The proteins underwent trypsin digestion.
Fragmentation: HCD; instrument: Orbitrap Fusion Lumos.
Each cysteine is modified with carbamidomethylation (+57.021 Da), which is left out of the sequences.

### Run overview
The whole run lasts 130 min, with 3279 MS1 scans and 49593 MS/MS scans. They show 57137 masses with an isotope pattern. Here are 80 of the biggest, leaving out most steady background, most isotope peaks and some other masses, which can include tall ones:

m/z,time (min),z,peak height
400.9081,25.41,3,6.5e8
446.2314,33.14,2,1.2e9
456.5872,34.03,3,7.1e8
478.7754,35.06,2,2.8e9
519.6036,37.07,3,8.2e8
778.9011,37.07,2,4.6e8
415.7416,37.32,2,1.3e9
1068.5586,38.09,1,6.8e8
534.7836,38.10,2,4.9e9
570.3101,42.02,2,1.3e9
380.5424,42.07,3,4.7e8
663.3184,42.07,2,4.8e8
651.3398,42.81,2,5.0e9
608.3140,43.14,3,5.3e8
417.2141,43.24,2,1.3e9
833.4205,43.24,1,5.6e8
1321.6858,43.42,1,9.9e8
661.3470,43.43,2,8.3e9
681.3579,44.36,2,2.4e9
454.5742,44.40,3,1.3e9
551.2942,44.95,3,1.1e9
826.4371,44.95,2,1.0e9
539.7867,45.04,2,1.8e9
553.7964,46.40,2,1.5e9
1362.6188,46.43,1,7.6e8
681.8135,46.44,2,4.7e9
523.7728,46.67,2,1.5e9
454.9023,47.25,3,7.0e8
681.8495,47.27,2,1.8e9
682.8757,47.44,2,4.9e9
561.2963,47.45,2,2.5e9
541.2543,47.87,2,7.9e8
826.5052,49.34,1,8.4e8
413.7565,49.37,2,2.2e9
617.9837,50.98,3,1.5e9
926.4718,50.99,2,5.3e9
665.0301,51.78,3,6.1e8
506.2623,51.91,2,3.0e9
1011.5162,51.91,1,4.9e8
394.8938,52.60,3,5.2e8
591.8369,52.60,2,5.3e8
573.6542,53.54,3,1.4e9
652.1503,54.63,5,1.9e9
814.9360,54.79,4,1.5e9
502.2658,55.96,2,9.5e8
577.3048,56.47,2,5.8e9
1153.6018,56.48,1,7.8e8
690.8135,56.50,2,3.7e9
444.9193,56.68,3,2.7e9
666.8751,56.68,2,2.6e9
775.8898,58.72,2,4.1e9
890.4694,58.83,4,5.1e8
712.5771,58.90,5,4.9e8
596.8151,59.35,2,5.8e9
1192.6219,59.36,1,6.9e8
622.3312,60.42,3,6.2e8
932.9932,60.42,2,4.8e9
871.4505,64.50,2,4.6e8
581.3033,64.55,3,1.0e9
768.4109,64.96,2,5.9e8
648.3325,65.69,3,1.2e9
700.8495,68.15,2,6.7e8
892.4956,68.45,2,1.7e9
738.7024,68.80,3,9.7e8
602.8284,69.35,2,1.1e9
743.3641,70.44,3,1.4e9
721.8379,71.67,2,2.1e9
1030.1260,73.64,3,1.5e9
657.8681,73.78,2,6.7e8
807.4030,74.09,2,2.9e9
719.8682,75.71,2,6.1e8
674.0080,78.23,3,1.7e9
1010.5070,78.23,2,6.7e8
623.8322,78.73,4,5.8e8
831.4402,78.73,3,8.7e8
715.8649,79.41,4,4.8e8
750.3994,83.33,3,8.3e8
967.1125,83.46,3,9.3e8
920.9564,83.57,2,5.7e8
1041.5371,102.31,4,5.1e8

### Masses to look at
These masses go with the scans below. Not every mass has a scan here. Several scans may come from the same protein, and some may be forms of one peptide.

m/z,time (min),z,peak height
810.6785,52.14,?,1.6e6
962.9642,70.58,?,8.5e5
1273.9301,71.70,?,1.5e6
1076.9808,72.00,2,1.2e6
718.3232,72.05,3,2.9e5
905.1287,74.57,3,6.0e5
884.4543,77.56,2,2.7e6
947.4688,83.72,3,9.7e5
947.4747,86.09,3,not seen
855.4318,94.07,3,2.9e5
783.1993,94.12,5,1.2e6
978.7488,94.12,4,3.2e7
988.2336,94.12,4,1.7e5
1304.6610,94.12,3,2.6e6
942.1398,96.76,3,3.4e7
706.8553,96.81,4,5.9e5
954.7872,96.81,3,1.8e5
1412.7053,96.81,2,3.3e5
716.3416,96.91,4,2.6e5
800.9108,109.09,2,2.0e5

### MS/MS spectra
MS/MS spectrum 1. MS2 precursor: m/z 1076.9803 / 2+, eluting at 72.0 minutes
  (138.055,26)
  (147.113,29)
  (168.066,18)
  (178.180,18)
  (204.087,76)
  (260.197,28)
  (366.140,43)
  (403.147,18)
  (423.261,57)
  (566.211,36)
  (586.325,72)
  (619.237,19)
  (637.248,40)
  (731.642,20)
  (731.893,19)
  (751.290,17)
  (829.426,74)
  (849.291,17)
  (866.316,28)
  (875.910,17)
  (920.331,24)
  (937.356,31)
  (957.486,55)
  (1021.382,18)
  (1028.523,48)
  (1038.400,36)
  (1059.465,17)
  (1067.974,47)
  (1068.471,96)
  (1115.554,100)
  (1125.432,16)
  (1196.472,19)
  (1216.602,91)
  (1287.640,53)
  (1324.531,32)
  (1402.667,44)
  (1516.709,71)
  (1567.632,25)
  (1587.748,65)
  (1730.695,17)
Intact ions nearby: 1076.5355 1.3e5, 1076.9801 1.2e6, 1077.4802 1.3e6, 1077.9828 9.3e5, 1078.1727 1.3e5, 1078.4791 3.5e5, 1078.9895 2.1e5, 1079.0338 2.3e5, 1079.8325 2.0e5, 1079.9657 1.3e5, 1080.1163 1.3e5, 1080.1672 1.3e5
Interpretation: GTDEYANDATSAQGWYYLK
Match confidence: firm, 99%
Peaks accounted for: 1115.554 -> y9, 1068.471 -> prec-NH3²⁺, 1216.602 -> y10, 829.426 -> y6, 586.325 -> y4, 1516.709 -> y13, 1587.748 -> y14, 423.261 -> y3, 957.486 -> y7, 1287.640 -> y11, 1028.523 -> y8, 1067.974 -> prec-H2O²⁺, 1402.667 -> y12, 637.248 -> b6, 1038.400 -> b10, 566.211 -> b5, 1324.531 -> b13, 937.356 -> b9, 147.113 -> y1, 260.197 -> y2, 866.316 -> b8, 1567.632 -> b15, 920.331 -> b9-NH3, 619.237 -> b6-H2O, 1196.472 -> b12, 403.147 -> b4, 1021.382 -> b10-NH3, 849.291 -> b8-NH3, 751.290 -> b7, 875.910 -> y15²⁺, 1730.695 -> b16, 1125.432 -> b11

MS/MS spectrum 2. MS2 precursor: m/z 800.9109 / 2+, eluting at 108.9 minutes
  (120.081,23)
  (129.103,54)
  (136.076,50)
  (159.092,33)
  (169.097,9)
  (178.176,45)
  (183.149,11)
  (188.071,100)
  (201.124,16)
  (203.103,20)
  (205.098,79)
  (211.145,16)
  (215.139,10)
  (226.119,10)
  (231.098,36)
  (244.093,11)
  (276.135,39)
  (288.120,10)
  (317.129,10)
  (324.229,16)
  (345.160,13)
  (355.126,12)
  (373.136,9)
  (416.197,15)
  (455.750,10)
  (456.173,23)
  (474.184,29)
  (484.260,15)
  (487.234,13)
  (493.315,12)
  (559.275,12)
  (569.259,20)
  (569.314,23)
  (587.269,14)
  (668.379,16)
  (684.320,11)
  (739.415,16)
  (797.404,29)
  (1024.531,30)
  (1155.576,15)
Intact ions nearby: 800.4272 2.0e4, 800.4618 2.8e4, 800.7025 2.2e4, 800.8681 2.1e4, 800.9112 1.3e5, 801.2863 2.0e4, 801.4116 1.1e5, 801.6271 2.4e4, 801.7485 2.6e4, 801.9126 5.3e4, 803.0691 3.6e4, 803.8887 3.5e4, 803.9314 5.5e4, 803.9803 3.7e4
Interpretation: TEGADIPIIGGMVAAW
Match confidence: firm, 99%
Peaks accounted for: 205.098 -> y1, 276.135 -> y2, 231.098 -> b2, 159.092 -> W immonium, 1024.531 -> b11, 474.184 -> b5, 797.404 -> b8, 456.173 -> b5-H2O, 569.314 -> internal PIIGGM, 569.259 -> b6-H2O, 203.103 -> a2, 211.145 -> internal IP, 324.229 -> internal IPI, 1155.576 -> b12, 587.269 -> b6, 345.160 -> internal GGMV, 559.275 -> a6, 684.320 -> b7, 244.093 -> internal GAD, 183.149 -> internal IP-CO, 288.120 -> b3, 373.136 -> internal EGAD

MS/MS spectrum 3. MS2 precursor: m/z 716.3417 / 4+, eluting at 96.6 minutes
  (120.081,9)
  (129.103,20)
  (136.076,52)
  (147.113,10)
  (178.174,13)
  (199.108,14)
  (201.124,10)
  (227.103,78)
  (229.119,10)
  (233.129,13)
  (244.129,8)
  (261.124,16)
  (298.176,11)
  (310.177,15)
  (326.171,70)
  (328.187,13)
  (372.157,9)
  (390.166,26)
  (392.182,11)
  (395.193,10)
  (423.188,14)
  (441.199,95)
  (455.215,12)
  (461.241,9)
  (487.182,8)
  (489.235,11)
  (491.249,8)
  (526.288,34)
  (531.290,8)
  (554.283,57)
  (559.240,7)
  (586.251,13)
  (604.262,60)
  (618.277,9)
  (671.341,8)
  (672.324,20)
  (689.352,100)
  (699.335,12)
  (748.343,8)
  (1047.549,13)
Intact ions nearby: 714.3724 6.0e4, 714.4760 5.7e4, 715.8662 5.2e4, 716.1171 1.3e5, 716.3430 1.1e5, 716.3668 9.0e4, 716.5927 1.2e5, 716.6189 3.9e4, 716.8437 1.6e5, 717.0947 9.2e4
Interpretation: YPEVDLPTVGSMLSIWADRPSAEYK plus a calcium ion in place of two protons (+37.947 Da), site not determined
Match confidence: tentative, 40%
Peaks accounted for: 441.199 -> internal PEVD, 326.171 -> internal PEV, 604.262 -> b5, 554.283 -> internal PEVDL, 136.076 -> Y immonium, 390.166 -> b3, 129.103 -> y1-H2O, 261.124 -> b2, 310.177 -> y2, 586.251 -> b5-H2O, 233.129 -> a2, 328.187 -> internal VDL, 699.335 -> b6-H2O, 298.176 -> internal PTV, 489.235 -> b4, 147.113 -> y1, 372.157 -> b3-H2O, 461.241 -> a4, 244.129 -> internal VGS

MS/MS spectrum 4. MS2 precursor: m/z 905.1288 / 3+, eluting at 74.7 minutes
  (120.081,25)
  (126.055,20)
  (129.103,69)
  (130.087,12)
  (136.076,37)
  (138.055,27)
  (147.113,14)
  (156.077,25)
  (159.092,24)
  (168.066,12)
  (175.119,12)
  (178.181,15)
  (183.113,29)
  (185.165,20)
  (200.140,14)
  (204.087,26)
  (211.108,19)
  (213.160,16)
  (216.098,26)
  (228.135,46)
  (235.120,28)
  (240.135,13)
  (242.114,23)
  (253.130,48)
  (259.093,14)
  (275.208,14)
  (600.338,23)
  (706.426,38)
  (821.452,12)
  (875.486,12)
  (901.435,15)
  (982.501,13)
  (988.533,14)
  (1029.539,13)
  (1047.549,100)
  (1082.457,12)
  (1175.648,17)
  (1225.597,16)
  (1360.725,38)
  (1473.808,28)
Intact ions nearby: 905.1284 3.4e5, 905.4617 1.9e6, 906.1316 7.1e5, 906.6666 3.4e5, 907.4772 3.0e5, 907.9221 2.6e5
Interpretation: LNTNGDWYYILGQKPEDGGGFLKK
Match confidence: good, 90%
Peaks accounted for: 1047.549 -> y10, 129.103 -> y1-H2O, 228.135 -> b2, 706.426 -> y7, 1360.725 -> y13, 136.076 -> Y immonium, 1473.808 -> y14, 216.098 -> internal NT, 120.081 -> F immonium, 159.092 -> W immonium, 211.108 -> b2-NH3, 1175.648 -> y11, 275.208 -> y2, 147.113 -> y1, 200.140 -> a2, 1029.539 -> y10-H2O, 821.452 -> y8, 875.486 -> y16²⁺, 130.087 -> y1-NH3

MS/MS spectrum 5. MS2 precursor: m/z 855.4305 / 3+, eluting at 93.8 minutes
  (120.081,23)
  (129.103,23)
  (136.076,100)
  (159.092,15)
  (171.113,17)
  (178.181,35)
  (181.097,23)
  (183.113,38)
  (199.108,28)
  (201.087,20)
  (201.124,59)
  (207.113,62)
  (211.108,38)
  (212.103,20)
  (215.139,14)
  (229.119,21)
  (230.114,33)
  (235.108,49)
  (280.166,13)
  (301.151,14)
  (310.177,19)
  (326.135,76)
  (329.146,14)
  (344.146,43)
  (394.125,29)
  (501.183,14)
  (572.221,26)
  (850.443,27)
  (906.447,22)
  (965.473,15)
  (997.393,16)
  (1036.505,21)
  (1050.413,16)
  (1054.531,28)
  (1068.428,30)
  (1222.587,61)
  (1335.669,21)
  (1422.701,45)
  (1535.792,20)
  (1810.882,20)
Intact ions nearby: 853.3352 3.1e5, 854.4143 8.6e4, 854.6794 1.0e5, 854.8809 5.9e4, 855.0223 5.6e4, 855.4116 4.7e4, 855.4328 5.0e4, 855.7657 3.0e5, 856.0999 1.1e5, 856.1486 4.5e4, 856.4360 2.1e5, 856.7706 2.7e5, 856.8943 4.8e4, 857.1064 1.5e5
Interpretation: EVDLPTVGSMLSIWADRPSAEYK
Match confidence: firm, 99%
Peaks accounted for: 136.076 -> Y immonium, 326.135 -> b3-H2O, 1222.587 -> y10, 201.124 -> a2, 1422.701 -> y12, 344.146 -> b3, 211.108 -> b2-H2O, 1054.531 -> y19²⁺, 199.108 -> internal PT, 850.443 -> y7, 129.103 -> y1-H2O, 181.097 -> internal PT-H2O, 1335.669 -> y11, 1036.505 -> y9, 229.119 -> b2, 1810.882 -> y16, 201.087 -> internal AE, 1535.792 -> y13, 310.177 -> y2, 171.113 -> internal PT-CO, 159.092 -> W immonium, 965.473 -> y8

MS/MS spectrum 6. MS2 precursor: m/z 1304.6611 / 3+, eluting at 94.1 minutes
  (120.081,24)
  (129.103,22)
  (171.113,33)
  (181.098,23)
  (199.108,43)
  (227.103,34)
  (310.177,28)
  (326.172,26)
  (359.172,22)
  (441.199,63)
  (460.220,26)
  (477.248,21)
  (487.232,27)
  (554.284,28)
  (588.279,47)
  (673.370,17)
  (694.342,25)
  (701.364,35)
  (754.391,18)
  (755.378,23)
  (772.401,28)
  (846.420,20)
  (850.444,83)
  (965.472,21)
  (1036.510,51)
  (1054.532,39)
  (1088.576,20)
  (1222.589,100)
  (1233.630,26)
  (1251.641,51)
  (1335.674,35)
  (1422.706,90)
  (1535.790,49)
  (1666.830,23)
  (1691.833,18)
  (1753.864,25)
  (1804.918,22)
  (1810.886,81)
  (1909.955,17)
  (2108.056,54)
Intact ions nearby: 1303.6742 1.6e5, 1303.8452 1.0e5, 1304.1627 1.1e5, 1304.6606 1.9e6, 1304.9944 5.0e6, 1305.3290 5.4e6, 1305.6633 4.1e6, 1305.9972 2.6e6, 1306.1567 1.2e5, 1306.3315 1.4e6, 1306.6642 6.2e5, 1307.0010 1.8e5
Relative to scan 5, this peptide measures about 1347.69 Da heavier. Recurring here: scan 5's y8, y9, y10, y11, y12, y13, y16 and y19²⁺. Moved by the same mass: that scan's b3 to 1691.833 (b15 here).
Interpretation: TPFNQLASTKYPEVDLPTVGSMLSIWADRPSAEYK
Match confidence: firm, 99%
Peaks accounted for: 1222.589 -> y10, 1422.706 -> y12, 850.444 -> y7, 1810.886 -> y16, 441.199 -> internal PEVD, 2108.056 -> y19, 1251.641 -> b11, 1036.510 -> y9, 1535.790 -> y13, 588.279 -> b5, 199.108 -> b2, 1054.532 -> y19²⁺, 701.364 -> b6, 1335.674 -> y11, 227.103 -> internal PE, 171.113 -> a2, 772.401 -> b7, 554.284 -> internal PEVDL, 310.177 -> y2, 487.232 -> internal PFNQ, 460.220 -> b4, 326.172 -> internal PEV, 1233.630 -> b11-H2O, 1753.864 -> y15, 694.342 -> y6, 120.081 -> F immonium, 755.378 -> b7-NH3, 181.098 -> b2-H2O, 1666.830 -> y14, 129.103 -> y1-H2O, 359.172 -> internal PFN, 1804.918 -> b16, 965.472 -> y8, 1088.576 -> b10, 846.420 -> b15²⁺, 1691.833 -> b15, 754.391 -> b7-H2O, 673.370 -> a6, 1909.955 -> y17

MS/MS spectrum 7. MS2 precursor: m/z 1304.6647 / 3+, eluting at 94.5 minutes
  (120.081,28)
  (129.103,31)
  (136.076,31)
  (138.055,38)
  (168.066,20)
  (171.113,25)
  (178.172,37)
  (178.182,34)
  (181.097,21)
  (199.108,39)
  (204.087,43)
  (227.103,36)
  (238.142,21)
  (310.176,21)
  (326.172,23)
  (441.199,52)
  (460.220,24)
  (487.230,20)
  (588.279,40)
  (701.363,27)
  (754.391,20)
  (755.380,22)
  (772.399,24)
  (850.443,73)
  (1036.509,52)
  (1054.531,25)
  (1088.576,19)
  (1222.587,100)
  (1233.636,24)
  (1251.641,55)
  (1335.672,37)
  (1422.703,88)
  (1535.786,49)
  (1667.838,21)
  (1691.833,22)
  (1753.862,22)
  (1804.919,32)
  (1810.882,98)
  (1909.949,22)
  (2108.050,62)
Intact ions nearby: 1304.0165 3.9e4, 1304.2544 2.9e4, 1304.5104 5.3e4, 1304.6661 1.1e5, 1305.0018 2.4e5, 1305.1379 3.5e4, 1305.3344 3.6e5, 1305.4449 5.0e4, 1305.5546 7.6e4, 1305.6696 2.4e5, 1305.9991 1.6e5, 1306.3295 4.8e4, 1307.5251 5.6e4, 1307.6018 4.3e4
The same precursor as scan 6 and at about the same time. The peaks in common include that scan's y11, y12, y13, y15, y16, y17, y19 and y19²⁺.
Interpretation: TPFNQLASTKYPEVDLPTVGSMLSIWADRPSAEYK
Match confidence: firm, 99%
Peaks accounted for: 1222.587 -> y10, 1810.882 -> y16, 1422.703 -> y12, 850.443 -> y7, 2108.050 -> y19, 1251.641 -> b11, 441.199 -> internal PEVD, 1036.509 -> y9, 1535.786 -> y13, 588.279 -> b5, 199.108 -> b2, 1335.672 -> y11, 227.103 -> internal PE, 1804.919 -> b16, 136.076 -> Y immonium, 129.103 -> y1-H2O, 120.081 -> F immonium, 701.363 -> b6, 1054.531 -> y19²⁺, 171.113 -> a2, 460.220 -> b4, 1233.636 -> b11-H2O, 772.399 -> b7, 326.172 -> internal PEV, 1753.862 -> y15, 1691.833 -> b15, 1909.949 -> y17, 755.380 -> b7-NH3, 310.176 -> y2, 181.097 -> b2-H2O, 754.391 -> b7-H2O, 487.230 -> internal PFNQ, 1088.576 -> b10

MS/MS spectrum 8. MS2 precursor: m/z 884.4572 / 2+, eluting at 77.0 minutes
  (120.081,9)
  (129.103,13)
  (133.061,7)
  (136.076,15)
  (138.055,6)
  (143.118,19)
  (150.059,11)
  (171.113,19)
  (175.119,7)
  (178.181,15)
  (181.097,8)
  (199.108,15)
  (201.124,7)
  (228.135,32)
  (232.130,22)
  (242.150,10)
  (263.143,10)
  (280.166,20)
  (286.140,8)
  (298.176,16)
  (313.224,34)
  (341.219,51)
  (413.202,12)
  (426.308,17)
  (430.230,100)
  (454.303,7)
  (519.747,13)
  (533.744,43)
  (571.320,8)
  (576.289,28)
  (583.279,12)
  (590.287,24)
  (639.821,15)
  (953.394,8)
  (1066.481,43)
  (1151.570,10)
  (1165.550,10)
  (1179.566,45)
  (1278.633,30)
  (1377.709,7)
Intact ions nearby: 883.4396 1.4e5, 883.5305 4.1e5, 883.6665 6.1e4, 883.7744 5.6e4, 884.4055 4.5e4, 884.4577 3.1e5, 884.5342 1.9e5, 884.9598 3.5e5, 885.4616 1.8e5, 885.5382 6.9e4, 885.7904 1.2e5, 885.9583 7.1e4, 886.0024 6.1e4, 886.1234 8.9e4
Interpretation: LPETGTHDSAGLVVAGLM
Match confidence: good, 90%
Peaks accounted for: 341.219 -> internal AGLV, 1179.566 -> b12, 1066.481 -> b11, 533.744 -> b11²⁺, 228.135 -> internal VAG, 1278.633 -> b13, 590.287 -> b12²⁺, 639.821 -> b13²⁺, 150.059 -> y1, 263.143 -> y2, 242.150 -> internal AGL, 1151.570 -> a12, 1377.709 -> b14

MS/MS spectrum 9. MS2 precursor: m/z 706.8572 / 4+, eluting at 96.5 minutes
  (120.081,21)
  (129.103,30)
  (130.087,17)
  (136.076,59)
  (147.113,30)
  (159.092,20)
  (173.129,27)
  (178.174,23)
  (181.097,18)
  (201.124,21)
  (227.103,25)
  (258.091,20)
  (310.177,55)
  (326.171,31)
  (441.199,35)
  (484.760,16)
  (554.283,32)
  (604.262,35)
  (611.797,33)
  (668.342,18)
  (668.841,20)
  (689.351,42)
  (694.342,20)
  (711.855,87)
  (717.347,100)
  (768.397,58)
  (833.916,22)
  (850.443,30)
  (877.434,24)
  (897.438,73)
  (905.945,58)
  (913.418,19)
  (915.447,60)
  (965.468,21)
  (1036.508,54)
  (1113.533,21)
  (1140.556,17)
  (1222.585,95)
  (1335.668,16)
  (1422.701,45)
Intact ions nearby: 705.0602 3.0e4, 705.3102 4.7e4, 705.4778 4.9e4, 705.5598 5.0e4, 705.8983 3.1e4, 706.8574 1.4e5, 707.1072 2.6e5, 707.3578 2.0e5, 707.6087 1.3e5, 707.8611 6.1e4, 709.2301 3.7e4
Compared with scan 5, this peptide measures about 260.13 Da heavier. The peaks in common include that scan's y2, y7, y8, y9, y10, y11 and y12. Shifted by that mass: that scan's b3 to 604.262 (b5 here).
Interpretation: YPEVDLPTVGSMLSIWADRPSAEYK
Match confidence: firm, 98%
Peaks accounted for: 717.347 -> b6, 1222.585 -> y10, 711.855 -> y12²⁺, 897.438 -> b8-H2O, 915.447 -> b8, 136.076 -> Y immonium, 905.945 -> y16²⁺, 768.397 -> y13²⁺, 310.177 -> y2, 1036.508 -> y9, 1422.701 -> y12, 689.351 -> a6, 441.199 -> internal PEVD, 604.262 -> b5, 611.797 -> y10²⁺, 554.283 -> internal PEVDL, 326.171 -> internal PEV, 129.103 -> y1-H2O, 850.443 -> y7, 147.113 -> y1, 173.129 -> internal TV-CO, 227.103 -> internal PE, 877.434 -> y15²⁺, 833.916 -> y14²⁺, 965.468 -> y8, 201.124 -> internal TV, 694.342 -> y6, 159.092 -> W immonium, 668.841 -> y11²⁺+i, 668.342 -> y11²⁺, 130.087 -> y1-NH3, 1140.556 -> b11-H2O, 1335.668 -> y11

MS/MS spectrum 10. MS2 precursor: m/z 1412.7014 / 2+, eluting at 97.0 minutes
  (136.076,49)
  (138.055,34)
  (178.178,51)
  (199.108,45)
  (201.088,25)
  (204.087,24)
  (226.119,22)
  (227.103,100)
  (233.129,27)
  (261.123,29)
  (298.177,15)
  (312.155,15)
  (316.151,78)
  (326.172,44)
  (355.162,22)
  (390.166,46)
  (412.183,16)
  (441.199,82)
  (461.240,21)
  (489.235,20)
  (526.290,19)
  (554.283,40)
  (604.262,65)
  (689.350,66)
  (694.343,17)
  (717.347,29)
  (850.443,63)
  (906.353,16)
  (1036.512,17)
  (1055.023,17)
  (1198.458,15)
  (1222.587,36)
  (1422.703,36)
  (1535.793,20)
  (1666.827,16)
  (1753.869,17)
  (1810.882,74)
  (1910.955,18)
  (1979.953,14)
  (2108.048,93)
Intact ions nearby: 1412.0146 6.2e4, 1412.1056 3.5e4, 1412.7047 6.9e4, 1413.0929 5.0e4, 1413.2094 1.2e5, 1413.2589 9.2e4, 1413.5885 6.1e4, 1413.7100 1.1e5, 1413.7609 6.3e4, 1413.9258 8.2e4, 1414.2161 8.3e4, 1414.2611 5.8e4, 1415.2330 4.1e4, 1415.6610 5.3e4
Same neutral mass as scan 9, in a different charge state. Recurring here: scan 9's b5, b6, y6, y7, y9, y10 and y12.
Interpretation: YPEVDLPTVGSMLSIWADRPSAEYK
Match confidence: firm, 99%
Peaks accounted for: 227.103 -> internal PE, 2108.048 -> y19, 441.199 -> internal PEVD, 1810.882 -> y16, 689.350 -> a6, 604.262 -> b5, 850.443 -> y7, 136.076 -> Y immonium, 390.166 -> b3, 199.108 -> internal PT, 326.172 -> internal PEV, 554.283 -> internal PEVDL, 1422.703 -> y12, 1222.587 -> y10, 261.123 -> b2, 717.347 -> b6, 233.129 -> a2, 201.088 -> internal AE, 461.240 -> a4, 1535.793 -> y13, 489.235 -> b4, 1036.512 -> y9, 1753.869 -> y15, 694.343 -> y6, 1666.827 -> y14, 298.177 -> internal PTV

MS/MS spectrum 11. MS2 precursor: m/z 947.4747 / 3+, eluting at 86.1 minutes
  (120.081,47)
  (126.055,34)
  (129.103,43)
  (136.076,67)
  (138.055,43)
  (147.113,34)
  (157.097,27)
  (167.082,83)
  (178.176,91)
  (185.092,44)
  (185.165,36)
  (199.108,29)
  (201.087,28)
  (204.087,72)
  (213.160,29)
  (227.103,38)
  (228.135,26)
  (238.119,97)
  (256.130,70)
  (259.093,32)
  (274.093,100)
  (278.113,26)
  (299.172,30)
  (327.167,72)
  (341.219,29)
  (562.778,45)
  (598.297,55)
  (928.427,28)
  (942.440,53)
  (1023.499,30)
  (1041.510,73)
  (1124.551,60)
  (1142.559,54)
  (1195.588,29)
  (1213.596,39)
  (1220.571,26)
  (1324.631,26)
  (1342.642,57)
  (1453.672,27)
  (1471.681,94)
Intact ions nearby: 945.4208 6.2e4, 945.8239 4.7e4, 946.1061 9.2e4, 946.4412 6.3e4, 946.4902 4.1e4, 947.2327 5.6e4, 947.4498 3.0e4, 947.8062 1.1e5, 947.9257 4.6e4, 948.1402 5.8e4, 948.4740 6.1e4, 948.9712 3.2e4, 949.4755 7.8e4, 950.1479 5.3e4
Interpretation: YPEVDLPTVGSM[Oxidation]LSIWADRPSAEYK
Match confidence: speculative, 20%
Other candidates: SLMSSPEDLTKDFEELKAEEVDVTK (speculative, 10%); YPEVDLPTVGSMLSIW[Oxidation]ADRPSAEYK (speculative, 5%)
Peaks accounted for, taking the likeliest candidate: 136.076 -> Y immonium, 129.103 -> y1-H2O, 147.113 -> y1

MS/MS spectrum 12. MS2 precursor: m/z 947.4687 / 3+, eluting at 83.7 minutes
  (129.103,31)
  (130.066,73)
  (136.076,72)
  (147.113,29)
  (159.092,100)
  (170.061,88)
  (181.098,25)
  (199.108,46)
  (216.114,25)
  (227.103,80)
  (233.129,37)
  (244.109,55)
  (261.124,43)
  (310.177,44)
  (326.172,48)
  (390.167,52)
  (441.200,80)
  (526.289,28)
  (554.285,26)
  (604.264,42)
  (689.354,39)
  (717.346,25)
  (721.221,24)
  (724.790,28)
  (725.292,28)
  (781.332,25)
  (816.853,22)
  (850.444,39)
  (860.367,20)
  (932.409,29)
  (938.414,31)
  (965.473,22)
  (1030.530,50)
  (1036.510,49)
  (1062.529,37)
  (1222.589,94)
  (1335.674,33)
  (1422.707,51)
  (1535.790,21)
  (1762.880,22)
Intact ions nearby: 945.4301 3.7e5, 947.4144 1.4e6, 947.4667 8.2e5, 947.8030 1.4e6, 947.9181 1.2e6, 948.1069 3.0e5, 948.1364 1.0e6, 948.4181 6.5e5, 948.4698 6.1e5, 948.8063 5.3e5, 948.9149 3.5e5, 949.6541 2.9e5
Relative to scan 9, this peptide measures about 15.98 Da heavier. Shared peaks include scan 9's y1, y2, y7, y8, y9, y10, y11 and y12.
Interpretation: YPEVDLPTVGSM[Oxidation]LSIWADRPSAEYK
Match confidence: firm, 99%
Peaks accounted for: 159.092 -> W immonium, 1222.589 -> y10, 441.200 -> internal PEVD, 227.103 -> internal PE, 136.076 -> Y immonium, 390.167 -> b3, 1422.707 -> y12, 1030.530 -> y19-CH4SO²⁺, 1036.510 -> y9, 326.172 -> internal PEV, 199.108 -> internal PT, 310.177 -> y2, 261.124 -> b2, 604.264 -> b5, 850.444 -> y7, 689.354 -> a6, 233.129 -> a2, 1062.529 -> y19²⁺, 1335.674 -> y11, 129.103 -> y1-H2O, 147.113 -> y1, 554.285 -> internal PEVDL, 717.346 -> b6, 181.098 -> internal PT-H2O, 965.473 -> y8, 1762.880 -> y16-CH4SO, 1535.790 -> y13

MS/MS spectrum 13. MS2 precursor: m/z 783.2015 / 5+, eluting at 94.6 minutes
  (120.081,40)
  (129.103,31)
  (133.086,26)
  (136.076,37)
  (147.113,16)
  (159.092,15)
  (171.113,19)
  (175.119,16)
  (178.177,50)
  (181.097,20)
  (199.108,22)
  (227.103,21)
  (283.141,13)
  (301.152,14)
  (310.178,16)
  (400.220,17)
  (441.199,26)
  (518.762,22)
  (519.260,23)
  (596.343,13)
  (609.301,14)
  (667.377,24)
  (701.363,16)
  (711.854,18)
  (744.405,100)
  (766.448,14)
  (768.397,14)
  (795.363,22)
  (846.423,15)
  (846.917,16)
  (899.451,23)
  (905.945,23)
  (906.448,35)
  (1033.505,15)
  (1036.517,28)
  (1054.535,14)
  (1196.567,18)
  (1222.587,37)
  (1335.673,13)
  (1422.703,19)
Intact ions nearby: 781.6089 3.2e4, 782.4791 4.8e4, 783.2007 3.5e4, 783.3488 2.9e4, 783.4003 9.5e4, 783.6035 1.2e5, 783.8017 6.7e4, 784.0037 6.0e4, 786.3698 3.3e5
Same neutral mass as scan 7, at another charge and at about the same time. The peaks in common include scan 7's b2, b6, y2, y9, y10, y11, y12 and y19²⁺.
Interpretation: TPFNQLASTKYPEVDLPTVGSMLSIWADRPSAEYK
Match confidence: good, 90%
Peaks accounted for: 120.081 -> F immonium, 136.076 -> Y immonium, 1222.587 -> y10, 906.448 -> y16²⁺+i, 129.103 -> y1-H2O, 1036.517 -> y9, 441.199 -> internal PEVD, 519.260 -> y9²⁺+i, 905.945 -> y16²⁺, 518.762 -> y9²⁺, 199.108 -> b2, 227.103 -> internal PE, 181.097 -> b2-H2O, 1422.703 -> y12, 171.113 -> a2, 711.854 -> y12²⁺, 400.220 -> internal QLAS, 310.178 -> y2, 701.363 -> b6, 147.113 -> y1, 159.092 -> W immonium, 846.423 -> b15²⁺, 1054.535 -> y19²⁺, 768.397 -> y13²⁺, 1335.673 -> y11

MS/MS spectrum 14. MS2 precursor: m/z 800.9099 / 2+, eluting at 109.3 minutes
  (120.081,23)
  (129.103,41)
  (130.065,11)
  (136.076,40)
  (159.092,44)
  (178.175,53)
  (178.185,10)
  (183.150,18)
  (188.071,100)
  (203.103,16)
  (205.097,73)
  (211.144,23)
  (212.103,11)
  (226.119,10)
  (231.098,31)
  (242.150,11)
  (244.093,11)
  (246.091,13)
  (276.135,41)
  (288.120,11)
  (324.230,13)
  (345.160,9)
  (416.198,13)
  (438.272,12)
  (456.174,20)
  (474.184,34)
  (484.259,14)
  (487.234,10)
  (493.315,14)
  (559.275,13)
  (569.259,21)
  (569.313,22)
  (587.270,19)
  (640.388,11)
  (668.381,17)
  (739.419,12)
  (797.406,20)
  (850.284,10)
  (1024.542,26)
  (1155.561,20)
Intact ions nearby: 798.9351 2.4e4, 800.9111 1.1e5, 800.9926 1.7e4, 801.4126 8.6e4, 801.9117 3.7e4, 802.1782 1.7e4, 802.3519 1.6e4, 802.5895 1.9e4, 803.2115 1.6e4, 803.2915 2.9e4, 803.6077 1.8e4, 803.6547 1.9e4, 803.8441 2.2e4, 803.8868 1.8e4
The same precursor as scan 2 and at about the same time. Shared peaks include scan 2's b2, b3, b5, b6, b8, b11, y1 and y2.
Interpretation: TEGADIPIIGGMVAAW
Match confidence: firm, 99%
Peaks accounted for: 205.097 -> y1, 159.092 -> W immonium, 276.135 -> y2, 474.184 -> b5, 231.098 -> b2, 1024.542 -> b11, 211.144 -> internal IP, 569.313 -> internal PIIGGM, 569.259 -> b6-H2O, 456.174 -> b5-H2O, 797.406 -> b8, 587.270 -> b6, 183.150 -> internal IP-CO, 203.103 -> a2, 324.230 -> internal IPI, 559.275 -> a6, 246.091 -> internal GGM, 438.272 -> internal PIIGG, 288.120 -> b3, 242.150 -> internal VAA, 244.093 -> internal GAD, 345.160 -> internal GGMV

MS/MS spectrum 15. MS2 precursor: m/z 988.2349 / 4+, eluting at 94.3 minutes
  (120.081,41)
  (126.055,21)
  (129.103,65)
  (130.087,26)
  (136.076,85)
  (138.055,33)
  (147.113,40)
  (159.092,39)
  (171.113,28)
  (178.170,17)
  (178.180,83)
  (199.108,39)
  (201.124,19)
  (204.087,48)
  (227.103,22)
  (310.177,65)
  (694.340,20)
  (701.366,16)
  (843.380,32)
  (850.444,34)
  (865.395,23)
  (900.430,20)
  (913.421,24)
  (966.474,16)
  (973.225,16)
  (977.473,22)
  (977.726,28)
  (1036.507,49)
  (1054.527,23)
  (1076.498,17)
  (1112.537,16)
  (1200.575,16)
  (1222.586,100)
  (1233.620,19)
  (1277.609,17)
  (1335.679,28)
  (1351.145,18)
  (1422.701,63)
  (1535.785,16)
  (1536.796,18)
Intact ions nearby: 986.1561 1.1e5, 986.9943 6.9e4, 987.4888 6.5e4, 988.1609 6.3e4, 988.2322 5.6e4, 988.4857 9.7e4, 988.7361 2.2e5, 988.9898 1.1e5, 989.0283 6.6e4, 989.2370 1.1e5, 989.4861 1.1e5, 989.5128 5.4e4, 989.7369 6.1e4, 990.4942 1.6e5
Interpretation: TPFNQLASTKYPEVDLPTVGSMLSIWADRPSAEYK with a calcium ion in place of two protons (+37.947 Da); the site is not settled
Match confidence: tentative, 40%
Peaks accounted for: 1222.586 -> y10, 136.076 -> Y immonium, 129.103 -> y1-H2O, 310.177 -> y2, 1422.701 -> y12, 1036.507 -> y9, 120.081 -> F immonium, 147.113 -> y1, 159.092 -> W immonium, 199.108 -> b2, 850.444 -> y7, 1335.679 -> y11, 171.113 -> a2, 130.087 -> y1-NH3, 913.421 -> b16-NH3²⁺, 865.395 -> b15²⁺, 1054.527 -> y19²⁺, 900.430 -> y24³⁺, 694.340 -> y6, 201.124 -> internal TV, 1233.620 -> b11-H2O, 1536.796 -> y13+i, 1535.785 -> y13, 701.366 -> b6

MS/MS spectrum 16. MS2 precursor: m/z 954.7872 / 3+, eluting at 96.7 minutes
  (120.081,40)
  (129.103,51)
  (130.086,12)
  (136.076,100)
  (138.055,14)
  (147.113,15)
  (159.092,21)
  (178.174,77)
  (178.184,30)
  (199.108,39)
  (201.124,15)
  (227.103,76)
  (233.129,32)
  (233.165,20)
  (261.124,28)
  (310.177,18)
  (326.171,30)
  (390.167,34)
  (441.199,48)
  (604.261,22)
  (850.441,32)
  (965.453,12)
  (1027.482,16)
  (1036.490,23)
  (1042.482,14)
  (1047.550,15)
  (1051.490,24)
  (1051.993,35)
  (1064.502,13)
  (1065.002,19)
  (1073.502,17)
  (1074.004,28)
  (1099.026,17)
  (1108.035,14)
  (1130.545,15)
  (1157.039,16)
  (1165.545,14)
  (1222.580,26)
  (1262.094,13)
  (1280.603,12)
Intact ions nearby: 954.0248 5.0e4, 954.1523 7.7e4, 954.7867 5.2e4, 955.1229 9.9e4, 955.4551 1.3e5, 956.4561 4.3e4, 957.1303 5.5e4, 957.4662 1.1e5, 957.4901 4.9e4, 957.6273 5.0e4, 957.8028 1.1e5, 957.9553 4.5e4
Interpretation: no confident match

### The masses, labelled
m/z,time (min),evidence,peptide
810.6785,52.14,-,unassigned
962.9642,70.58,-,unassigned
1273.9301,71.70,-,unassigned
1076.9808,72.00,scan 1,GTDEYANDATSAQGWYYLK
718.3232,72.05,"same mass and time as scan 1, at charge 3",GTDEYANDATSAQGWYYLK
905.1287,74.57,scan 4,LNTNGDWYYILGQKPEDGGGFLKK
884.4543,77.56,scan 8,LPETGTHDSAGLVVAGLM
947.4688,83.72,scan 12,YPEVDLPTVGSM[Oxidation]LSIWADRPSAEYK
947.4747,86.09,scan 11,YPEVDLPTVGSM[Oxidation]LSIWADRPSAEYK (only a guess)
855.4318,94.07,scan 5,EVDLPTVGSMLSIWADRPSAEYK
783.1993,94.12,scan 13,TPFNQLASTKYPEVDLPTVGSMLSIWADRPSAEYK
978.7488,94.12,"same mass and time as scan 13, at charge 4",TPFNQLASTKYPEVDLPTVGSMLSIWADRPSAEYK
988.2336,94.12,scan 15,TPFNQLASTKYPEVDLPTVGSMLSIWADRPSAEYK with a calcium ion in place of two protons (+37.947 Da) (unlocalised) (only a guess)
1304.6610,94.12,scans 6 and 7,TPFNQLASTKYPEVDLPTVGSMLSIWADRPSAEYK
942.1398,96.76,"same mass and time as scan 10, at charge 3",YPEVDLPTVGSMLSIWADRPSAEYK
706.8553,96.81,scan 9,YPEVDLPTVGSMLSIWADRPSAEYK
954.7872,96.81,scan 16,unassigned
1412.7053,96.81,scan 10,YPEVDLPTVGSMLSIWADRPSAEYK
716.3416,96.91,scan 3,YPEVDLPTVGSMLSIWADRPSAEYK with a calcium ion in place of two protons (+37.947 Da); the site is not settled (only a guess)
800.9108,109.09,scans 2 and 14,TEGADIPIIGGMVAAW